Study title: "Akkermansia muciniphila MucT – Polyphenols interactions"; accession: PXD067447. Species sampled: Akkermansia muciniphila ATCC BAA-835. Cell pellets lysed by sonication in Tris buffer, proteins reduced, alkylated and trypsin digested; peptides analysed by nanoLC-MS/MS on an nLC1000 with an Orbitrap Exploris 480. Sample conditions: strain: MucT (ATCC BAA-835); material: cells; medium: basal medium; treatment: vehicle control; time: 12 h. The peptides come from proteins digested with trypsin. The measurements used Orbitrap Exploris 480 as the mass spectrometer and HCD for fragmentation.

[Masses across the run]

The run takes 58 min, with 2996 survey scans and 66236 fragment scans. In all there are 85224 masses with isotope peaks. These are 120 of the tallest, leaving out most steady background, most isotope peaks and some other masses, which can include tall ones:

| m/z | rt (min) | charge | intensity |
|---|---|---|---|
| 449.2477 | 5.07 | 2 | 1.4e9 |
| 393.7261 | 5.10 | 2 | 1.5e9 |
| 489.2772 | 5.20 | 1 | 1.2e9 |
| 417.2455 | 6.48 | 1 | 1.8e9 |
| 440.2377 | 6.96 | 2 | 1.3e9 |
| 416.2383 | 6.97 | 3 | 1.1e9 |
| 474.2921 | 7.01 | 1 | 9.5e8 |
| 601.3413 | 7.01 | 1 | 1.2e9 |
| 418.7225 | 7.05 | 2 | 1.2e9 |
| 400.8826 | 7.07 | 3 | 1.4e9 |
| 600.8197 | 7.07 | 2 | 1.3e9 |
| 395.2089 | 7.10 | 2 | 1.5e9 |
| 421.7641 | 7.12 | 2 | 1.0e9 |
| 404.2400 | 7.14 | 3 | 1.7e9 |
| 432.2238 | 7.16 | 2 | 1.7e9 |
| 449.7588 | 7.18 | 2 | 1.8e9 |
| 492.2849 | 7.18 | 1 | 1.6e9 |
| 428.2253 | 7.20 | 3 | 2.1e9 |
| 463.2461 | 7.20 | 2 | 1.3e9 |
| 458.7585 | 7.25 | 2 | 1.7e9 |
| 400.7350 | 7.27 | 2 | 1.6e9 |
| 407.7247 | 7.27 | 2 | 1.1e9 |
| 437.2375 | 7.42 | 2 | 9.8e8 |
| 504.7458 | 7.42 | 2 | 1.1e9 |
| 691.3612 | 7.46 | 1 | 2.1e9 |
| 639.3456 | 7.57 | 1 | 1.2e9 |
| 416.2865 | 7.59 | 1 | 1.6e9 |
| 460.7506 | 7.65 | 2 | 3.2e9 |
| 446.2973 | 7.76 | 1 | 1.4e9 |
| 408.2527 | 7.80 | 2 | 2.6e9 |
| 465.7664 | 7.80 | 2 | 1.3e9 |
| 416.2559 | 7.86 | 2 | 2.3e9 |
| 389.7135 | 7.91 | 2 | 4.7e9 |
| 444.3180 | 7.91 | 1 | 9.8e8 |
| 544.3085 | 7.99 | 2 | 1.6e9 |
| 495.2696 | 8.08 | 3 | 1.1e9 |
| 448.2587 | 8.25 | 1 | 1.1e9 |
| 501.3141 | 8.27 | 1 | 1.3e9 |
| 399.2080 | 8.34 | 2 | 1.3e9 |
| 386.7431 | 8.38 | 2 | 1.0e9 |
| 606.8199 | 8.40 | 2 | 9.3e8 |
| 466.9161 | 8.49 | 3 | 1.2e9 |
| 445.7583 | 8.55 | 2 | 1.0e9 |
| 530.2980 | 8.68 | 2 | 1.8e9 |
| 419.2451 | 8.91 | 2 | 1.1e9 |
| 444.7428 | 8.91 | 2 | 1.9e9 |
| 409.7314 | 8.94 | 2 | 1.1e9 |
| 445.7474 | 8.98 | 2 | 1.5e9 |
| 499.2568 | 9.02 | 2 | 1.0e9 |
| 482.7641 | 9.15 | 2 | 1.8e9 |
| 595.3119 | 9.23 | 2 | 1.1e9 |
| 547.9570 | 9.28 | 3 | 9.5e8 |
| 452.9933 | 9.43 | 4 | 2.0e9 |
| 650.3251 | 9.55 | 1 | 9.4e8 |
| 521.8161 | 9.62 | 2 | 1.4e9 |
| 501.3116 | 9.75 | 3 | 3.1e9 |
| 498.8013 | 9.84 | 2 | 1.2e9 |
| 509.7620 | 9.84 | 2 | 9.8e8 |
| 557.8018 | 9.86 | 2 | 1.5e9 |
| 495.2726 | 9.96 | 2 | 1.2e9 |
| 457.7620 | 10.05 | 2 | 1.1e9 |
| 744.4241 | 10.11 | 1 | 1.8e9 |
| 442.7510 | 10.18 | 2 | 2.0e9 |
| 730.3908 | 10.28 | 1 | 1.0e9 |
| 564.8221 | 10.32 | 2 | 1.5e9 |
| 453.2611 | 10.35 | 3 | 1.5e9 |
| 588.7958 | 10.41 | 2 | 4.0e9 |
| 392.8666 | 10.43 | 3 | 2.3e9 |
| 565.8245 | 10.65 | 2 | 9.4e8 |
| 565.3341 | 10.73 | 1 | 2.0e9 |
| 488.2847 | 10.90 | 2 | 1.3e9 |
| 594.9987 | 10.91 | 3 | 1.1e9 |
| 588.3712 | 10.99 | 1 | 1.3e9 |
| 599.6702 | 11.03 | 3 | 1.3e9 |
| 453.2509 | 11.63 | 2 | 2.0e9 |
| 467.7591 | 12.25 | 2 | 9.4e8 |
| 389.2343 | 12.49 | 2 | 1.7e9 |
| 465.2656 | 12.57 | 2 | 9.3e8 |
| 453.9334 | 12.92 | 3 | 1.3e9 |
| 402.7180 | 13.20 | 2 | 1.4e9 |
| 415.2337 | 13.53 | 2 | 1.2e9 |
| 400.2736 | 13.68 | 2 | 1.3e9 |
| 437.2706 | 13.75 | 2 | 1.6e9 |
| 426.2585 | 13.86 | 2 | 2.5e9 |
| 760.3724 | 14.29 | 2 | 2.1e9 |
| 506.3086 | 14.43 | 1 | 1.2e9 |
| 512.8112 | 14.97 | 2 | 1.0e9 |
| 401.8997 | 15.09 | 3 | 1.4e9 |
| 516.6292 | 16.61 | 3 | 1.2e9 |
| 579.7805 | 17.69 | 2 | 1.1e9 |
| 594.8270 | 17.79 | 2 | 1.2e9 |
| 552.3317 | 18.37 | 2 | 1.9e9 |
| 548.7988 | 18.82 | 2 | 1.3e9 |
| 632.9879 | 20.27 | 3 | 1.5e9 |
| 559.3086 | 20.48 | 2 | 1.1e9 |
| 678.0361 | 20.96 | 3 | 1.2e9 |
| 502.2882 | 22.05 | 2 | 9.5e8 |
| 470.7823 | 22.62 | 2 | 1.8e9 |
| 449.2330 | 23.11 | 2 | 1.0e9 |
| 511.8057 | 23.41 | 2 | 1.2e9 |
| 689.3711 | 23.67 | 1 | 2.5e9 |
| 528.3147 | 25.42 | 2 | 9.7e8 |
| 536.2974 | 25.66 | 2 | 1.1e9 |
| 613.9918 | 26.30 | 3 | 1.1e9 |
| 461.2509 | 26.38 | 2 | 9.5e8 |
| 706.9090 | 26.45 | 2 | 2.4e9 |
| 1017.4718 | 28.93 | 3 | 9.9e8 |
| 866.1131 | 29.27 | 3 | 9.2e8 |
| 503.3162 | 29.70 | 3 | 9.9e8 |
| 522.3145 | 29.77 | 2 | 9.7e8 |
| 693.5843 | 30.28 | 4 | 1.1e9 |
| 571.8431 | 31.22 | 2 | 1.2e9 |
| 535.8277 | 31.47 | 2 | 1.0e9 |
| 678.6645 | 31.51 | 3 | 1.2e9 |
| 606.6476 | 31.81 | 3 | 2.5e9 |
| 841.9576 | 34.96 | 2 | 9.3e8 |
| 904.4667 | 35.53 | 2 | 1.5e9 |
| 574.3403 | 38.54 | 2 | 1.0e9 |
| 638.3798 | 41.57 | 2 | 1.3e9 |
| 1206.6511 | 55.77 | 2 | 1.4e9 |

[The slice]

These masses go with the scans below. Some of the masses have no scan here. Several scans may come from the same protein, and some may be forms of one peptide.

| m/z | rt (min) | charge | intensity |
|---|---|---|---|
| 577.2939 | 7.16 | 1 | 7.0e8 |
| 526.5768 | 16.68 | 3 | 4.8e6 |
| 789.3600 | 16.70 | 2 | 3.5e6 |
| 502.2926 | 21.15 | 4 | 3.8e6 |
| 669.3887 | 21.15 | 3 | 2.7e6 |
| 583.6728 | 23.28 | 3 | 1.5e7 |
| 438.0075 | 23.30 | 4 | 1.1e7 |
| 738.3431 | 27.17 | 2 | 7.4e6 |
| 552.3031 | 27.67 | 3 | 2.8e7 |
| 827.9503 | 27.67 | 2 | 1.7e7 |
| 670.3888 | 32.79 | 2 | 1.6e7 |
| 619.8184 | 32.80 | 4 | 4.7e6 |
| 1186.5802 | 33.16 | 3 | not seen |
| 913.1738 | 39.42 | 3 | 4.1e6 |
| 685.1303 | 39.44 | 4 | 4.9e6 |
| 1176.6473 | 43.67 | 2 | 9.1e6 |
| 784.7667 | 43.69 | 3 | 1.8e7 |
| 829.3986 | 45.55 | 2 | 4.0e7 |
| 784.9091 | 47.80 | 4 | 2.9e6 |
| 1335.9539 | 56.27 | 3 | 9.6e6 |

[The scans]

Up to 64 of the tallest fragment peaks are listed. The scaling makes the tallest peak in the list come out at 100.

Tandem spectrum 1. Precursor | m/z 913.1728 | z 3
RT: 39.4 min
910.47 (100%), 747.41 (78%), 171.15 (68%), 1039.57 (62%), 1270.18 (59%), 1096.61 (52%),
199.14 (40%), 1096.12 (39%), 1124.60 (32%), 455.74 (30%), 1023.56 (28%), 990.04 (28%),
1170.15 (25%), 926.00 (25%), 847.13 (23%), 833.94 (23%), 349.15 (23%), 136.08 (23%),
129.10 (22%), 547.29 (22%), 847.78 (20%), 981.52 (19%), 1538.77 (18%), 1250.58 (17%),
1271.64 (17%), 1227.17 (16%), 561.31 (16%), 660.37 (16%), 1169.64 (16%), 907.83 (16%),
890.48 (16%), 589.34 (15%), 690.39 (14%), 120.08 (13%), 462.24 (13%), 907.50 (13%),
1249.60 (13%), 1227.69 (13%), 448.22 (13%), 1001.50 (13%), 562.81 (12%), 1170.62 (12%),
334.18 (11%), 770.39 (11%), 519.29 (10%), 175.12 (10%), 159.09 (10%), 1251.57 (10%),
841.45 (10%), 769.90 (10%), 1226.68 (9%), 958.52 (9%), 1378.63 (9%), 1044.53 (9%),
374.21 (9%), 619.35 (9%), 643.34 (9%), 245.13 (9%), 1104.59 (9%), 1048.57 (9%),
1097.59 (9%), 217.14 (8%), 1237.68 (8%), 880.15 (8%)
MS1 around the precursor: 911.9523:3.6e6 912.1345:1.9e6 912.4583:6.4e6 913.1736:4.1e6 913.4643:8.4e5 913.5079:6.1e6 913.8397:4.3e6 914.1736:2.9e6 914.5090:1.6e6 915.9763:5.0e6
Peak labels: 910.47 y8, 747.41 y7, 171.15 a2, 1039.57 y19^2+, 1270.18 y23^2+, 199.14 b2, 1096.12 y20^2+, 1124.60 y10, 455.74 y8^2+, 1023.56 y9, 990.04 y18^2+, 1170.15 y21^2+ isotope, 926.00 y17^2+, 833.94 y15^2+, 349.15 internal SNF, 136.08 immonium Y, 547.29 b5, 981.52 y18-NH3^2+, 1538.77 y14, 660.37 b6, 1169.64 y21^2+, 890.48 y16^2+, 589.34 y5, 690.39 y6, 120.08 immonium F, 462.24 internal SNFI, 907.50 p-NH3^3+, 562.81 y10^2+, 334.18 internal IYG, 519.29 a5, 175.12 y1, 769.90 y14^2+, 1226.68 y22^2+, 958.52 b9, 374.21 y7^2+, 619.35 y11^2+, 643.34 b6-NH3, 1237.68 y11, 880.15 y24^3+
Suggested sequence: VVSNFIVQALKGEDITIYGTGKQTR
Posterior probability: 99%
Alternative assignments: -

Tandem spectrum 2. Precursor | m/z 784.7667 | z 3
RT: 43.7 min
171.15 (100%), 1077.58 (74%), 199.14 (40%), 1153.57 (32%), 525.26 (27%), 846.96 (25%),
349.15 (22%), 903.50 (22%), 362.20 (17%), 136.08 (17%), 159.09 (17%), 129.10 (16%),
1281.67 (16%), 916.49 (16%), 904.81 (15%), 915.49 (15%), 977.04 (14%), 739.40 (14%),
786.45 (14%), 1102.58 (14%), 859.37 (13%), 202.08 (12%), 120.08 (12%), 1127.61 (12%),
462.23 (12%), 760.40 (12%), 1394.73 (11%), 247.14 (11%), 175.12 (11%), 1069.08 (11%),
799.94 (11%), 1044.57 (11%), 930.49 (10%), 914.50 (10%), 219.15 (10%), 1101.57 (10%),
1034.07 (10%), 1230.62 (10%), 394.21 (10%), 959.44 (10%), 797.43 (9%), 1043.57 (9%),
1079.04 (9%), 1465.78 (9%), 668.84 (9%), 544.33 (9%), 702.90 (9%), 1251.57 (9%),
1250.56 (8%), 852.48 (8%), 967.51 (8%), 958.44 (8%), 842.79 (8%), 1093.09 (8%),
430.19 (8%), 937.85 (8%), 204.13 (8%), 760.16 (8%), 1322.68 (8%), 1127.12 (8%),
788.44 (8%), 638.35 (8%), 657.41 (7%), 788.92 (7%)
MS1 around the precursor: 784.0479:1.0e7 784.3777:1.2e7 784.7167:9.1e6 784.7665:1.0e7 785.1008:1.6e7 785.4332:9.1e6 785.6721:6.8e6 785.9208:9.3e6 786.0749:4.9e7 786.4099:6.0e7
Relative to scan 1, the neutral mass is about 385.22 Da lighter. Shared peaks include that scan's b2. Shifted by that mass: that scan's y8 to 525.26 (y5 here), y9 to 638.35 (y6 here), y10 to 739.40 (y7 here), y11 to 852.48 (y8 here), y14 to 1153.57 (y11 here).
Peak labels: 171.15 a2, 1077.58 y20^2+, 199.14 b2, 1153.57 y11, 525.26 y5, 846.96 y16^2+, 349.15 internal SNF, 903.50 y17^2+, 362.20 y4, 136.08 immonium Y, 129.10 y1-H2O, 1281.67 y12, 977.04 y18^2+, 739.40 y7, 202.08 internal SN, 120.08 immonium F, 462.23 internal SNFI, 1394.73 y13, 1069.08 y20-NH3^2+, 914.50 b17^2+, 1034.07 y19^2+, 797.43 y15^2+, 1465.78 y14, 852.48 y8, 967.51 y9, 430.19 internal KGED, 204.13 y2, 1127.12 y21^2+, 638.35 y6, 788.92 y15-NH3^2+
Suggested sequence: VVSNFIVQALKGEDITIYGTGK
Posterior probability: 99%
Alternative assignments: -
Probable co-eluting peptide: QREAMQDVYGAWEELQQLR [z=3] - 175.12 y1, 657.41 y5, 786.45 y6, 859.37 b7, 915.49 y7, 958.44 b8, 1101.57 y8

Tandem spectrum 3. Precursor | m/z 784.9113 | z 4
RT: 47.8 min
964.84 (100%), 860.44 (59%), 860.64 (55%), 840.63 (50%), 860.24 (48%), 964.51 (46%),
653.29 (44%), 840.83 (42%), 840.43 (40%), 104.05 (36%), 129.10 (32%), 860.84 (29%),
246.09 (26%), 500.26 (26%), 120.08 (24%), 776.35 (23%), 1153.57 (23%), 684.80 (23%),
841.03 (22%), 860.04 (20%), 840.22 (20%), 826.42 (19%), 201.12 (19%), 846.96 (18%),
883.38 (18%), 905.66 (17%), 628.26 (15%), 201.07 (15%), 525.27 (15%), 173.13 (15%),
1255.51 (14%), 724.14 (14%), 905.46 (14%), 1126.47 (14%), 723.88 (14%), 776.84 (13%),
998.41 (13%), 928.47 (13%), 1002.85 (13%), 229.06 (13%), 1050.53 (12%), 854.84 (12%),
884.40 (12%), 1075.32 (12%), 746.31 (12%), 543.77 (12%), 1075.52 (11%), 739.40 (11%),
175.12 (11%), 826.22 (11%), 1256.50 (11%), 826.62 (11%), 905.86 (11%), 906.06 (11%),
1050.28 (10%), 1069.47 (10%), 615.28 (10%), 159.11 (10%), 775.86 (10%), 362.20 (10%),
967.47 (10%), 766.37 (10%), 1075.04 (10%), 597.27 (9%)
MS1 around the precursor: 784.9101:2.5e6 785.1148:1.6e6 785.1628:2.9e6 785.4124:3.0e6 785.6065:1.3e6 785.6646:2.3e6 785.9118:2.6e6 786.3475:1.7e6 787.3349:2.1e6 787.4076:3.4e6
Relative to scan 2, the neutral mass is about 784.34 Da heavier. Shared peaks include that scan's y4, y5, y7, y11 and y16^2+.
Peak labels: 964.84 y27^3+ isotope, 964.51 y27^3+, 104.05 immonium M, 129.10 y1-H2O, 246.09 b2, 120.08 immonium F, 1153.57 y11, 846.96 y16^2+, 525.27 y5, 928.47 b17^2+, 229.06 b2-NH3, 884.40 b8, 739.40 y7, 362.20 y4
Suggested sequence: MNPNDGRVVSNFIVQALKGEDITIYGTGK
Posterior probability: 90%
Alternative assignments: -

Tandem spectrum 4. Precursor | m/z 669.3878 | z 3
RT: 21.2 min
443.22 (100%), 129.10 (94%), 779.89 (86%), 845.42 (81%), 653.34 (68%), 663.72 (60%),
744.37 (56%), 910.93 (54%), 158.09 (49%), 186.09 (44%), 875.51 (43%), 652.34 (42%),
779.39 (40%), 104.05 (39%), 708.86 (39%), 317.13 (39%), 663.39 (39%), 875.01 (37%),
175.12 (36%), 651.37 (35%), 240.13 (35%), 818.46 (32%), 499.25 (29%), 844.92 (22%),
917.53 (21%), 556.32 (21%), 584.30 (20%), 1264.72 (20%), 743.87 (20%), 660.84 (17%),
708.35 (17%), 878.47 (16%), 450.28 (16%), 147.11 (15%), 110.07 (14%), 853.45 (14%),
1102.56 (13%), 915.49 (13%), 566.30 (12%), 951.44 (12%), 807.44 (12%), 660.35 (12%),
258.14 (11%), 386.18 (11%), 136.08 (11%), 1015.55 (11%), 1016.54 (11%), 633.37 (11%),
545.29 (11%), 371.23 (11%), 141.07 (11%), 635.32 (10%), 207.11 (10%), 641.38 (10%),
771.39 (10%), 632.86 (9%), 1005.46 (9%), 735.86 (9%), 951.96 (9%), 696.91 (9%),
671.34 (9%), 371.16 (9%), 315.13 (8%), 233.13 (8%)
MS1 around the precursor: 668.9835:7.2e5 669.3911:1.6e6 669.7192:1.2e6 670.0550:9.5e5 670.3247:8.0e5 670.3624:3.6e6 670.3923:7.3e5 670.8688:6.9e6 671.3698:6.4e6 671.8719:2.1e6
Peak labels: 129.10 y1-H2O, 663.72 p-NH3^3+, 875.51 y15^2+ isotope, 663.39 p-H2O^3+, 875.01 y15^2+, 240.13 b2-H2O, 818.46 y14^2+, 917.53 y8, 1264.72 y11, 147.11 y1, 110.07 immonium H, 258.14 b2, 633.37 y11^2+ isotope, 371.23 b3, 632.86 y11^2+, 696.91 y12^2+
Suggested sequence: EKLGWKPHITLEKGLEK
Posterior probability: 90%
Alternative assignments: -
Probable co-eluting peptide: NAMMAAGQQSHALEDFKR [z=3] - 175.12 y1, 186.09 b2, 317.13 b3, 450.28 y3, 807.44 y6, 878.47 y7, 1102.56 y9

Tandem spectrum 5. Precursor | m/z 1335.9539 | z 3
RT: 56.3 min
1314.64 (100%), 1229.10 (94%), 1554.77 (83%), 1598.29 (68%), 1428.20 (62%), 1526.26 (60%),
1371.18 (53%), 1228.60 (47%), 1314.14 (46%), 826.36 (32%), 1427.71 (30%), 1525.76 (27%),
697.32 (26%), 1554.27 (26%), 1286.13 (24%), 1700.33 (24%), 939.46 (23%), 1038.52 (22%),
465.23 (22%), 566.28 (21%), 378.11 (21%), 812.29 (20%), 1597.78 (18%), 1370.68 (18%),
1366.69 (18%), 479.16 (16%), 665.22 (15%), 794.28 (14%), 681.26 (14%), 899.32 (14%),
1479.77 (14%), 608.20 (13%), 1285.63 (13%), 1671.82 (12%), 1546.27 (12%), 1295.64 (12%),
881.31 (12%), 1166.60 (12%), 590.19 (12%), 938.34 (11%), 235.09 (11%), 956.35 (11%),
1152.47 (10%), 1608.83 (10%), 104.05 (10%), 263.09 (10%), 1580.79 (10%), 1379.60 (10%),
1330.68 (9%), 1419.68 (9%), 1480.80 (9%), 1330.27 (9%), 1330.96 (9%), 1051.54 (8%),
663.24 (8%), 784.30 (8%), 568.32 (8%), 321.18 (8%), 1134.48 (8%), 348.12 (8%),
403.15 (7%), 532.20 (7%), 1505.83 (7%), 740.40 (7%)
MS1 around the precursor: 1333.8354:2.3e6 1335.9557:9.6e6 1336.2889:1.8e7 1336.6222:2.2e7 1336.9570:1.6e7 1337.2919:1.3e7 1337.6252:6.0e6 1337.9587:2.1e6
Peak labels: 1314.64 y24^2+ isotope, 1229.10 y22^2+ isotope, 1554.77 y29^2+ isotope, 1428.20 y26^2+ isotope, 1526.26 y28^2+ isotope, 1371.18 y25^2+ isotope, 1228.60 y22^2+, 1314.14 y24^2+, 826.36 y8, 1427.71 y26^2+, 1525.76 y28^2+, 697.32 y7, 1554.27 y29^2+, 1286.13 y23^2+ isotope, 939.46 y9, 1038.52 y10, 465.23 y5, 566.28 y6, 378.11 b3, 812.29 b7, 1597.78 y30^2+, 1370.68 y25^2+, 1366.69 y13, 479.16 b4, 665.22 b6, 794.28 b7-H2O, 899.32 b8, 1479.77 y14, 608.20 b5, 1285.63 y23^2+, 1295.64 y12, 881.31 b8-H2O, 1166.60 y11, 590.19 b5-H2O, 938.34 b9-H2O, 235.09 a2, 956.35 b9, 1152.47 b11, 1608.83 y15, 104.05 immonium M, 263.09 b2, 1379.60 b13, 1330.27 p-NH3^3+, 784.30 a7, 321.18 y3, 1134.48 b11-H2O, 348.12 internal MDT, 403.15 internal DTEG, 740.40 y14^2+
Suggested sequence: MMDTEGFSGPVNLGNPEEFTMLELAEKVIEMTGSSSK
Posterior probability: 99%
Alternative assignments: -

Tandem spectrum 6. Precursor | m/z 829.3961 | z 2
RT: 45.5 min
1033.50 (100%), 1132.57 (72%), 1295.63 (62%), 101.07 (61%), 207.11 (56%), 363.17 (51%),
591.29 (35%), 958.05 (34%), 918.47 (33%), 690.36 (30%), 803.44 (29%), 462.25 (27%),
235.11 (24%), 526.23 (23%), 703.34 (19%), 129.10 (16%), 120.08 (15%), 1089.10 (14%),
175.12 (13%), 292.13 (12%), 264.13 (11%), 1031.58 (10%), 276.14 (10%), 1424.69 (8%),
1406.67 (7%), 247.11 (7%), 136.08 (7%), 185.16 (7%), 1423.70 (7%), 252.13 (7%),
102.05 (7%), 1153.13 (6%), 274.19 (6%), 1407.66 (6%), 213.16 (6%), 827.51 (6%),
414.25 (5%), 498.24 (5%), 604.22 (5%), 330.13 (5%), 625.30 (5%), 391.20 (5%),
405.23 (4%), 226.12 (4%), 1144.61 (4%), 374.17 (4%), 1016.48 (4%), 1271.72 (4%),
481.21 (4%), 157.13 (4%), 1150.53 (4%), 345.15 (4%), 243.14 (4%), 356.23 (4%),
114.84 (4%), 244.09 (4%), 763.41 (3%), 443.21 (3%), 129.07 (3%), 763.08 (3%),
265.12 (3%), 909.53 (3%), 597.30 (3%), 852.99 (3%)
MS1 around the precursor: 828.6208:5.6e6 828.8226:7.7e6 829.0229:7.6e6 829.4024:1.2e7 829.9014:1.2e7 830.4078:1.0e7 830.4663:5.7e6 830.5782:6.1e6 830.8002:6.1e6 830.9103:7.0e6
Peak labels: 1033.50 y9, 1132.57 y10, 1295.63 y11, 101.07 immonium Q, 207.11 a2, 363.17 b3, 591.29 y5, 918.47 y8, 690.36 y6, 803.44 y7, 462.25 y4, 235.11 b2, 526.23 b4, 703.34 y12-H2O^2+, 120.08 immonium F, 175.12 y1, 292.13 internal QY, 264.13 internal QY-CO, 276.14 internal FQ, 1424.69 y12 isotope, 1406.67 y12-NH3, 136.08 immonium Y, 185.16 internal LV-CO, 1423.70 y12, 102.05 immonium E, 274.19 y2, 213.16 internal LV, 498.24 a4, 330.13 internal VDD, 625.30 b5, 405.23 y3, 345.15 b3-H2O, 597.30 a5
Suggested sequence: SFQYVDDLVEGMVR
Posterior probability: 99%
Alternative assignments: -

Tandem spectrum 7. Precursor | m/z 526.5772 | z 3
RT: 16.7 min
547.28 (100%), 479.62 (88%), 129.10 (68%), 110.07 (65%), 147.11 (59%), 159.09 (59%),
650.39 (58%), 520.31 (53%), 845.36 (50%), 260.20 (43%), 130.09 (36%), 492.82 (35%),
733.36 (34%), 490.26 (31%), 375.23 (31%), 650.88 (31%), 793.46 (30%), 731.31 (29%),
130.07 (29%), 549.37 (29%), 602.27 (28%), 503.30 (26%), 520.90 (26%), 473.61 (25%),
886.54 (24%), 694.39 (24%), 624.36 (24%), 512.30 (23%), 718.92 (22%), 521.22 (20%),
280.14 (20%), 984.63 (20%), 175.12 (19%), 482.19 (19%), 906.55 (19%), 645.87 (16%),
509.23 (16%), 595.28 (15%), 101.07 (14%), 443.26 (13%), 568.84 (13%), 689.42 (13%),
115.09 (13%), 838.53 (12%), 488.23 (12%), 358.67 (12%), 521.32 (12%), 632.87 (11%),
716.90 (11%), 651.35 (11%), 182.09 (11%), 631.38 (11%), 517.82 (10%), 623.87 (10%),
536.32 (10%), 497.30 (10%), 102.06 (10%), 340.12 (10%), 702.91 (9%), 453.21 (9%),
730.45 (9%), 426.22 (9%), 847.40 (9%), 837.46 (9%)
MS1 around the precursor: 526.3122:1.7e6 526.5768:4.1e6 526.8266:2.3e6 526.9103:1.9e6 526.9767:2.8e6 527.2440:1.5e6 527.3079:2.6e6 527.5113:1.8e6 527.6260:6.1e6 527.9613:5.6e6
Peak labels: 547.28 y5, 159.09 immonium W, 845.36 b7, 733.36 y6, 490.26 y4, 375.23 y3, 731.31 b6, 602.27 b5, 520.90 p-NH3^3+, 175.12 y1, 488.23 b4, 358.67 y6-NH3^2+, 102.06 immonium E
Suggested sequence: MRAENENWGDTVR
Posterior probability: 99%
Alternative assignments: -

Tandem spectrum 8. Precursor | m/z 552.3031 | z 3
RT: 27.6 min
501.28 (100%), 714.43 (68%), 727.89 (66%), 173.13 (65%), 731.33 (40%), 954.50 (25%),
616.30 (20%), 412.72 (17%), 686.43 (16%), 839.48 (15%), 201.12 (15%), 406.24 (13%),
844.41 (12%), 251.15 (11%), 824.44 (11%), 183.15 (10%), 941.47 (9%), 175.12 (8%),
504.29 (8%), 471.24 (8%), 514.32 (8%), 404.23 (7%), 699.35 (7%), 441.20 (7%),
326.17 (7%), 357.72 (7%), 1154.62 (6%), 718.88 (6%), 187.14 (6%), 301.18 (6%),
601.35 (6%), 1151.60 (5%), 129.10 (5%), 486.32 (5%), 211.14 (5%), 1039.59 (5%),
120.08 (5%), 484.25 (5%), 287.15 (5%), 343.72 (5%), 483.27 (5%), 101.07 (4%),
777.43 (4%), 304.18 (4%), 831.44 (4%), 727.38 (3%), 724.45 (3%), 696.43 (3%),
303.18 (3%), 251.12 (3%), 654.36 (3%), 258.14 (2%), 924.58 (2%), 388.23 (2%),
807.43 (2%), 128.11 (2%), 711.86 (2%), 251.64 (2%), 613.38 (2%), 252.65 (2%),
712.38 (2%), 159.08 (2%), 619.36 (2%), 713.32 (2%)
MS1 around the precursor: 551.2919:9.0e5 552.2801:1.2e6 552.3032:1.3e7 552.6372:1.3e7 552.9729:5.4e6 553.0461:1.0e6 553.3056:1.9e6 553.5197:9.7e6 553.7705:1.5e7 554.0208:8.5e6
Peak labels: 501.28 y4, 714.43 b6, 727.89 y12^2+, 173.13 a2, 731.33 y6, 616.30 y5, 686.43 a6, 201.12 b2, 406.24 b7^2+, 844.41 y7, 183.15 internal PL-CO, 941.47 y8, 175.12 y1, 504.29 b4, 471.24 y8^2+, 514.32 internal FRPL, 404.23 y3, 441.20 internal PLDD, 326.17 internal PLD, 357.72 b6^2+, 1154.62 b10, 718.88 y12-H2O^2+, 301.18 b5^2+, 601.35 b5, 1151.60 y10, 211.14 internal PL, 1039.59 b9, 120.08 immonium F, 484.25 y4-NH3, 483.27 y4-H2O, 101.07 immonium Q, 777.43 y13^2+, 304.18 internal FR, 303.18 y2, 654.36 y11^2+, 252.65 b4^2+, 713.32 y6-H2O
Suggested sequence: TVFRPLPLDDPTQR
Posterior probability: 99%
Alternative assignments: -

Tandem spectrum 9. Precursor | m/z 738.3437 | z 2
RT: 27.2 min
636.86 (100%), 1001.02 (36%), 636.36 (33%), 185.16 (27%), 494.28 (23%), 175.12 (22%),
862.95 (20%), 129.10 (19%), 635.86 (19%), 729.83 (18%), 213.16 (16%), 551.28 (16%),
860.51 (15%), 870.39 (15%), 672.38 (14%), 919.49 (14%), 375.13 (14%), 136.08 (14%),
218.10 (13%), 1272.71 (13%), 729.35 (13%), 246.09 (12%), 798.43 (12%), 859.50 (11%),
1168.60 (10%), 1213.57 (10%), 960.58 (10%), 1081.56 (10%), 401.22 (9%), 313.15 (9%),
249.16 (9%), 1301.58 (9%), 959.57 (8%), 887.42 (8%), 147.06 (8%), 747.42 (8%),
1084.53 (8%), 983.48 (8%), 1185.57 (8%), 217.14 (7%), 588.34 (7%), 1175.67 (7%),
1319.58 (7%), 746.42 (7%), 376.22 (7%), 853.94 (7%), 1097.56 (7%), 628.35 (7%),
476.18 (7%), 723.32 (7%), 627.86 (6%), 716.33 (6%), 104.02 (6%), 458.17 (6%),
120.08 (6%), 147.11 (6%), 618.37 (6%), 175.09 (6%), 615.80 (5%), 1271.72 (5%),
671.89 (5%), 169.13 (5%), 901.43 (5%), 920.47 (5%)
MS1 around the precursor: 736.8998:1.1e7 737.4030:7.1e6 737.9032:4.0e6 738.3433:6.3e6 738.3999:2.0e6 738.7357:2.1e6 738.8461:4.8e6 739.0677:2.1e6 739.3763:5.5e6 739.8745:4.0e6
Peak labels: 494.28 y3, 175.12 y1, 729.83 p-NH3^2+, 551.28 y8^2+, 870.39 y6-NH3, 375.13 b3, 136.08 immonium Y, 218.10 a2, 246.09 b2, 1213.57 y9-NH3, 1301.58 b10, 887.42 y6, 147.06 a1, 1084.53 y8-NH3, 983.48 y7-NH3, 476.18 b4, 723.32 y5-NH3, 458.17 b4-H2O, 120.08 immonium F, 615.80 y9^2+
Suggested sequence: C[+71.0371]AETLFMDYRR
Posterior probability: 70%
Alternative assignments: -

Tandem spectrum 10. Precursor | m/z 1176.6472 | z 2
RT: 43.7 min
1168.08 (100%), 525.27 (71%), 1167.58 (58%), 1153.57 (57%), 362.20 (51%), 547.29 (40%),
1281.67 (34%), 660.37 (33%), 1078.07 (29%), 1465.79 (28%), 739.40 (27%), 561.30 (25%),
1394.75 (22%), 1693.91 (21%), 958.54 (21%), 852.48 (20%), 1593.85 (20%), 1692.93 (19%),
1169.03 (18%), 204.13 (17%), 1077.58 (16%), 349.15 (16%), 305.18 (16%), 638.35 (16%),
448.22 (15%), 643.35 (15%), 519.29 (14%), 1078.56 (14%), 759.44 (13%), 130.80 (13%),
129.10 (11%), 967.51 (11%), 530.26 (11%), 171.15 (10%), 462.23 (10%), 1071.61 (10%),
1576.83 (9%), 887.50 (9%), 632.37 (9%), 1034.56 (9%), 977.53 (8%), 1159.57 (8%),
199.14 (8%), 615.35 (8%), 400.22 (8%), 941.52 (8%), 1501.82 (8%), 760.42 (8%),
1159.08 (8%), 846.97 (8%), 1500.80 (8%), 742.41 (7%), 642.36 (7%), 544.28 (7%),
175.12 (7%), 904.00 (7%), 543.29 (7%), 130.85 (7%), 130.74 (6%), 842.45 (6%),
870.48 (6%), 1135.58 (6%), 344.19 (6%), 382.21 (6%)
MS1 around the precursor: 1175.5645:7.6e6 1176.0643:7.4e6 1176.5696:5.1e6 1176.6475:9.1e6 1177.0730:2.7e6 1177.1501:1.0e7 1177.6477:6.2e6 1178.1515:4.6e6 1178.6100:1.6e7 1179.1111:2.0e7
Same neutral mass as scan 2, at another charge and at about the same time. Shared peaks include that scan's y8, y9, y11, y12, y13, y14, y16^2+ and y20^2+.
Peak labels: 525.27 y5, 1153.57 y11, 362.20 y4, 547.29 b5, 1281.67 y12, 660.37 b6, 1078.07 y20^2+ isotope, 1465.79 y14, 739.40 y7, 1394.75 y13, 958.54 b9, 852.48 y8, 1593.85 y15, 1692.93 y16, 204.13 y2, 1077.58 y20^2+, 349.15 internal SNF, 305.18 y3, 638.35 y6, 448.22 internal VSNF, 643.35 b6-NH3, 519.29 a5, 759.44 b7, 129.10 y1-H2O, 967.51 y9, 530.26 b5-NH3, 171.15 a2, 462.23 internal SNFI, 1071.61 b10, 1576.83 y15-NH3, 887.50 b8, 632.37 a6, 199.14 b2, 400.22 b4, 941.52 b9-NH3, 846.97 y16^2+, 1500.80 b14, 742.41 b7-NH3, 642.36 b6-H2O, 870.48 b8-NH3, 1135.58 y11-H2O, 344.19 y4-H2O, 382.21 b4-H2O
Suggested sequence: VVSNFIVQALKGEDITIYGTGK
Posterior probability: 99%
Alternative assignments: -

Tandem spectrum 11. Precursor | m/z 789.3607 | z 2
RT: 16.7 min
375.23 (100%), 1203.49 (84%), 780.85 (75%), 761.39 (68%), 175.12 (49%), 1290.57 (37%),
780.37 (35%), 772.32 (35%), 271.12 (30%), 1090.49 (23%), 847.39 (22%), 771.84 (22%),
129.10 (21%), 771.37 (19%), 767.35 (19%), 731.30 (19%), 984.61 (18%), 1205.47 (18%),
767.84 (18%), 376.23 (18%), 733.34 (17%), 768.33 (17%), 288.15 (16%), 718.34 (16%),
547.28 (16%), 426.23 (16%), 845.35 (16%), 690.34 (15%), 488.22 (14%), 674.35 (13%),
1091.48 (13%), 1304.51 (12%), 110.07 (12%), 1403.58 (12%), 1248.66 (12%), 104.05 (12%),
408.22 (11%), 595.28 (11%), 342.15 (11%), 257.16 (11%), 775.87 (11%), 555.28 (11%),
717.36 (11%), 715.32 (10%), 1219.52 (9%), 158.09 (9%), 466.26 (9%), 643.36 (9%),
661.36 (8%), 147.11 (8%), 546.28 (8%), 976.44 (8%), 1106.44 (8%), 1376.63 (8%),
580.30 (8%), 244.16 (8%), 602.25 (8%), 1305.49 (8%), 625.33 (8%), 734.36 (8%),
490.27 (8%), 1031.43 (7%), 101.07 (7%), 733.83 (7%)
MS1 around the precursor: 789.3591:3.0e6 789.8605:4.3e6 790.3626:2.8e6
The same neutral mass as scan 7, in a different charge state and at about the same time. Shared peaks include that scan's b4, b6, b7, y1, y3, y4 and y5.
Peak labels: 375.23 y3, 1203.49 b10, 780.85 p-NH3^2+, 175.12 y1, 1290.57 y11, 780.37 p-H2O^2+, 271.12 b2-NH3, 1090.49 y9, 847.39 y7, 731.30 b6, 733.34 y6, 288.15 b2, 547.28 y5, 845.35 b7, 488.22 b4, 1304.51 b11, 1403.58 b12, 104.05 immonium M, 342.15 b3-NH3, 257.16 y2-NH3, 715.32 y12-NH3^2+, 1219.52 y10, 158.09 y1-NH3, 976.44 y8, 602.25 b10^2+, 490.27 y4, 1031.43 b8
Suggested sequence: MRAENENWGDTVR
Posterior probability: 99%
Alternative assignments: -

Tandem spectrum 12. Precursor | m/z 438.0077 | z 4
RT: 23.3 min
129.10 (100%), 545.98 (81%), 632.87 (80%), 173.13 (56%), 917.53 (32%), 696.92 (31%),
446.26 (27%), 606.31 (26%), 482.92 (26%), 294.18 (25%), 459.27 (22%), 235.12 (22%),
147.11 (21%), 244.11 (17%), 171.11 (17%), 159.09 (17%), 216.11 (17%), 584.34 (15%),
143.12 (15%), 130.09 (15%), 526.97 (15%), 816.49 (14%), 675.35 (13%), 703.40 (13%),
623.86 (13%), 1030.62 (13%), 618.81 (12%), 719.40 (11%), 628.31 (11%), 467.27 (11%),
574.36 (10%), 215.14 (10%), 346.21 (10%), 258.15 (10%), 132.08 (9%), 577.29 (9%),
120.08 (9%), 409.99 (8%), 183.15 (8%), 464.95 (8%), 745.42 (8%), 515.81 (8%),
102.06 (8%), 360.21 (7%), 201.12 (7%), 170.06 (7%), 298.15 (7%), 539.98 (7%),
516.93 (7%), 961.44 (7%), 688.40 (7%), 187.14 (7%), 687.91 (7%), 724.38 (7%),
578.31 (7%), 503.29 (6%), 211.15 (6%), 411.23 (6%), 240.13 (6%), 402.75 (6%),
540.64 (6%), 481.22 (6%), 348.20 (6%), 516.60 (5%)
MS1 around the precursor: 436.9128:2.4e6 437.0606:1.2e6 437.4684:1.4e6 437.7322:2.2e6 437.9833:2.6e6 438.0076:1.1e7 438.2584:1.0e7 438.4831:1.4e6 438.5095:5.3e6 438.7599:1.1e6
Relative to scan 4, the neutral mass is about 257.14 Da lighter. Shared peaks include that scan's y1, y8, y11^2+ and y12^2+.
Peak labels: 129.10 y1-H2O, 545.98 y14^3+, 632.87 y11^2+, 917.53 y8, 696.92 y12^2+, 446.26 y4, 459.27 y8^2+, 235.12 internal PH, 147.11 y1, 244.11 internal GW, 171.11 b2, 159.09 immonium W, 216.11 internal GW-CO, 584.34 y10^2+, 143.12 a2, 130.09 y1-NH3, 526.97 y13^3+, 816.49 y7, 703.40 y6, 623.86 y11-H2O^2+, 1030.62 y9, 719.40 b6, 467.27 b8^2+, 574.36 y5, 215.14 internal IT, 258.15 y2-H2O, 464.95 y12^3+, 515.81 y9^2+, 102.06 immonium E, 360.21 b6^2+, 688.40 y12-NH3^2+, 187.14 internal IT-CO, 687.91 y12-H2O^2+, 348.20 internal PHI
Suggested sequence: LGWKPHITLEKGLEK
Posterior probability: 99%
Alternative assignments: -

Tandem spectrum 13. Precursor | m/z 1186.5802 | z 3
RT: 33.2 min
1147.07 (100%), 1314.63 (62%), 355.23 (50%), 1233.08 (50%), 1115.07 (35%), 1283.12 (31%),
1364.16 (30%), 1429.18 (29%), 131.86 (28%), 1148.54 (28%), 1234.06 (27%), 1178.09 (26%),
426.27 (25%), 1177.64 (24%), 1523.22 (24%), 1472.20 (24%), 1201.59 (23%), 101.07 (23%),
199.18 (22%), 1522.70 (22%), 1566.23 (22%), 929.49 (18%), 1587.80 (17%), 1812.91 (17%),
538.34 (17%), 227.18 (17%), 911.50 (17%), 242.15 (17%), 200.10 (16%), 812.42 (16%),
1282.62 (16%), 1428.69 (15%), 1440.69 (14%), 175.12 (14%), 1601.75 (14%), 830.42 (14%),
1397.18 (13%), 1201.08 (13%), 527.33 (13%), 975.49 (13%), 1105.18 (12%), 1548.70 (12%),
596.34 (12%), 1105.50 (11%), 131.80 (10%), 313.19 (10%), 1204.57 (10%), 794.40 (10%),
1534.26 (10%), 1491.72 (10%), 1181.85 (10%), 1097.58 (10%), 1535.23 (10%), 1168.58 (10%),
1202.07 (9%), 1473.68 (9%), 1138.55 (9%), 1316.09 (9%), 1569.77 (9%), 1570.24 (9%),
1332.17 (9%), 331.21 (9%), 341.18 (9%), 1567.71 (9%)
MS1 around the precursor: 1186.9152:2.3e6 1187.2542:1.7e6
Peak labels: 1147.07 y20^2+, 1314.63 y23^2+, 355.23 b3, 1233.08 y22^2+, 1115.07 y20-CH4SO^2+, 1283.12 y23-CH4SO^2+ isotope, 1364.16 y24^2+, 1429.18 y25^2+ isotope, 426.27 b4, 1472.20 y26^2+, 1201.59 y22-CH4SO^2+ isotope, 101.07 immonium Q, 199.18 a2, 1522.70 y27^2+, 1566.23 y28^2+, 929.49 b9, 1587.80 y14, 1812.91 y16, 227.18 b2, 911.50 y9, 242.15 internal LQ, 200.10 internal QA, 812.42 b8-H2O, 1282.62 y23-CH4SO^2+, 1428.69 y25^2+, 175.12 y1, 1601.75 y29^2+, 830.42 b8, 1201.08 y22-CH4SO^2+, 527.33 y5, 975.49 y17^2+, 596.34 b6-H2O, 313.19 internal LQA, 1204.57 y21^2+, 794.40 y14^2+, 1097.58 y10, 1138.55 y20-NH3^2+, 1569.77 y14-H2O, 331.21 y3
Suggested sequence: ILQASTSEVYGDPM[+15.9949]VHPQPETYWGNVNPVGVR selected as M+1
Posterior probability: 98%
Alternative assignments: -

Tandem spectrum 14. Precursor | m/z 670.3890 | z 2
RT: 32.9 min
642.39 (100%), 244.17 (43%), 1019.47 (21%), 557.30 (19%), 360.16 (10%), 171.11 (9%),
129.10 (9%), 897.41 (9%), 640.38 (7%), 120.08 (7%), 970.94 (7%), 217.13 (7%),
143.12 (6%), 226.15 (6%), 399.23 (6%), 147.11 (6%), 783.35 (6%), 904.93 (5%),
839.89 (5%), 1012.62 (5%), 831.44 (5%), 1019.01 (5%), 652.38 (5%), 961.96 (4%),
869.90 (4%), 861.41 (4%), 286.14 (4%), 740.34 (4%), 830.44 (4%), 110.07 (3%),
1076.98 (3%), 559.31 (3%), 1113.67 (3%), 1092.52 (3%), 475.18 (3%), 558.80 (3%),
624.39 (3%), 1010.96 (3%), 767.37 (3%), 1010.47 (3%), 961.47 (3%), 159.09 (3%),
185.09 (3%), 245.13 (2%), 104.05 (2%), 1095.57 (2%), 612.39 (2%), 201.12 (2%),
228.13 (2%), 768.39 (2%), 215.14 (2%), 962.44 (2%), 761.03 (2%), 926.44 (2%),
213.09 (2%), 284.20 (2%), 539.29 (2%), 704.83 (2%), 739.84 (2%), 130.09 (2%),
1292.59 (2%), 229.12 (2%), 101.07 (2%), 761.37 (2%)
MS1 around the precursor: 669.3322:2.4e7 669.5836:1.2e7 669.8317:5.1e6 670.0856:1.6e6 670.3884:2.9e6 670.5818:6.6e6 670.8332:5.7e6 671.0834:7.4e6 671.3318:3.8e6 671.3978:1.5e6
Peak labels: no ion series assigned
Suggested sequence: unknown

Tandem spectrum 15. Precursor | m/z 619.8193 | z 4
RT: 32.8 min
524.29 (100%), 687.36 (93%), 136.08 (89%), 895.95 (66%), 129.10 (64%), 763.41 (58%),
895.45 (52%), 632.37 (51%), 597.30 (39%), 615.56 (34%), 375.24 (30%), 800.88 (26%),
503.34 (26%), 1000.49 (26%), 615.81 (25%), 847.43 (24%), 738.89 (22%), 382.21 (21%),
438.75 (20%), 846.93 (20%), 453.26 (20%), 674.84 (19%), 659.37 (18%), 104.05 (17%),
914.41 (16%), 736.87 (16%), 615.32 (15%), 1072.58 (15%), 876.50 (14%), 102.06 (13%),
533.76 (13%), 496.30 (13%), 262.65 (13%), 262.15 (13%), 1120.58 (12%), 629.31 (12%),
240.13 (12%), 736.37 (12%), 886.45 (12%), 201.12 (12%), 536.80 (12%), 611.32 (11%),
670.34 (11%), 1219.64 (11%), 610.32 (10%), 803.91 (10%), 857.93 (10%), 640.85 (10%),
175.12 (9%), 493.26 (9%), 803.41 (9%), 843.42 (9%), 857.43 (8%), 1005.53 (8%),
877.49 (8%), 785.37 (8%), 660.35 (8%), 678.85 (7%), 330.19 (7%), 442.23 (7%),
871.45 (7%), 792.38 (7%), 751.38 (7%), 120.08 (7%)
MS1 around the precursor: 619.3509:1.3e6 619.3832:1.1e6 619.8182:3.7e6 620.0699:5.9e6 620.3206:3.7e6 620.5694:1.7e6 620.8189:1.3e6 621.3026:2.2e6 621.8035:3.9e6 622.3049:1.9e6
Peak labels: 524.29 b5, 687.36 b6, 136.08 immonium Y, 895.95 y15^2+ isotope, 763.41 y6, 895.45 y15^2+, 632.37 y5, 597.30 y15^3+, 615.56 p-NH3^4+, 375.24 y3, 800.88 b14^2+, 1000.49 b9, 615.81 p-NH3^4+ isotope, 847.43 y14^2+ isotope, 738.89 y12^2+, 382.21 y6^2+, 438.75 y7^2+, 846.93 y14^2+, 453.26 b4, 674.84 y11^2+, 659.37 a6, 104.05 immonium M, 736.87 b13^2+ isotope, 615.32 p-H2O^4+, 876.50 y7, 102.06 immonium E, 496.30 a5, 262.65 b5^2+, 262.15 y2, 1120.58 y9, 629.31 b11^2+, 736.37 b13^2+, 886.45 y15-H2O^2+, 201.12 internal IS, 670.34 internal PSEKEV, 1219.64 y10, 610.32 y10^2+, 803.91 y13^2+ isotope, 857.93 b15^2+ isotope, 175.12 y1, 803.41 y13^2+, 857.43 b15^2+, 1005.53 y8, 678.85 b12^2+, 442.23 internal PSEK, 871.45 b8
Suggested sequence: RPAQAYPSEKEVDEIMEKISR
Posterior probability: 99%
Alternative assignments: -

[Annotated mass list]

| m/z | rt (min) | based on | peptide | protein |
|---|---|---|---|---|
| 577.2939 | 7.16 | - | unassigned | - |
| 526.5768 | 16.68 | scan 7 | MRAENENWGDTVR | Rhomboid family protein (B2UQ86) |
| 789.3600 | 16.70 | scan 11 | MRAENENWGDTVR | Rhomboid family protein (B2UQ86) |
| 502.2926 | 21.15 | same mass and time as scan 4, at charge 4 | EKLGWKPHITLEKGLEK | UDP-glucuronate decarboxylase (B2UMI8) |
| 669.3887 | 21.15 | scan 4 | EKLGWKPHITLEKGLEK | UDP-glucuronate decarboxylase (B2UMI8) |
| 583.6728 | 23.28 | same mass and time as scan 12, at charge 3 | LGWKPHITLEKGLEK | UDP-glucuronate decarboxylase (B2UMI8) |
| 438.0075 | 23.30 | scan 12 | LGWKPHITLEKGLEK | UDP-glucuronate decarboxylase (B2UMI8) |
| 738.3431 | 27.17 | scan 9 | C[+71.0371]AETLFMDYRR (uncertain) | UDP-glucuronate decarboxylase (B2UMI8), if the peptide is right |
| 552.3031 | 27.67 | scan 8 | TVFRPLPLDDPTQR | UDP-glucuronate decarboxylase (B2UMI8) |
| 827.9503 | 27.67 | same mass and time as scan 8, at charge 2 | TVFRPLPLDDPTQR | UDP-glucuronate decarboxylase (B2UMI8) |
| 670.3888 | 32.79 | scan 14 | unassigned | - |
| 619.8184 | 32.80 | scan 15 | RPAQAYPSEKEVDEIMEKISR | Rhomboid family protein (B2UQ86) |
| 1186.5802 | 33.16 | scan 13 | ILQASTSEVYGDPM[+15.9949]VHPQPETYWGNVNPVGVR selected as M+1 | UDP-glucuronate decarboxylase (B2UMI8) |
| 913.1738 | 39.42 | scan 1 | VVSNFIVQALKGEDITIYGTGKQTR | UDP-glucuronate decarboxylase (B2UMI8) |
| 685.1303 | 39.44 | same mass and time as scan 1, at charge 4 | VVSNFIVQALKGEDITIYGTGKQTR | UDP-glucuronate decarboxylase (B2UMI8) |
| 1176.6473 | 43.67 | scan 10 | VVSNFIVQALKGEDITIYGTGK | UDP-glucuronate decarboxylase (B2UMI8) |
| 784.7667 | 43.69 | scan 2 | VVSNFIVQALKGEDITIYGTGK | UDP-glucuronate decarboxylase (B2UMI8) |
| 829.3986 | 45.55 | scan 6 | SFQYVDDLVEGMVR | UDP-glucuronate decarboxylase (B2UMI8) |
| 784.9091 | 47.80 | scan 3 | MNPNDGRVVSNFIVQALKGEDITIYGTGK | UDP-glucuronate decarboxylase (B2UMI8) |
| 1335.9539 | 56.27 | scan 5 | MMDTEGFSGPVNLGNPEEFTMLELAEKVIEMTGSSSK | UDP-glucuronate decarboxylase (B2UMI8) |

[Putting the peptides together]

- Scans 1, 2, 3, 4, 5, 6, 8, 10, 12 and 13: 9 peptides of UDP-glucuronate decarboxylase (Amuc_1726, B2UMI8). These scans cover residues 111-142, 180-276 and 285-301 of its 310 residues. Scan 9 may belong here too.
- Scans 7, 11 and 15: 2 peptides of Rhomboid family protein (Amuc_0787, B2UQ86). These scans cover residues 1-13 and 251-271 of its 291 residues.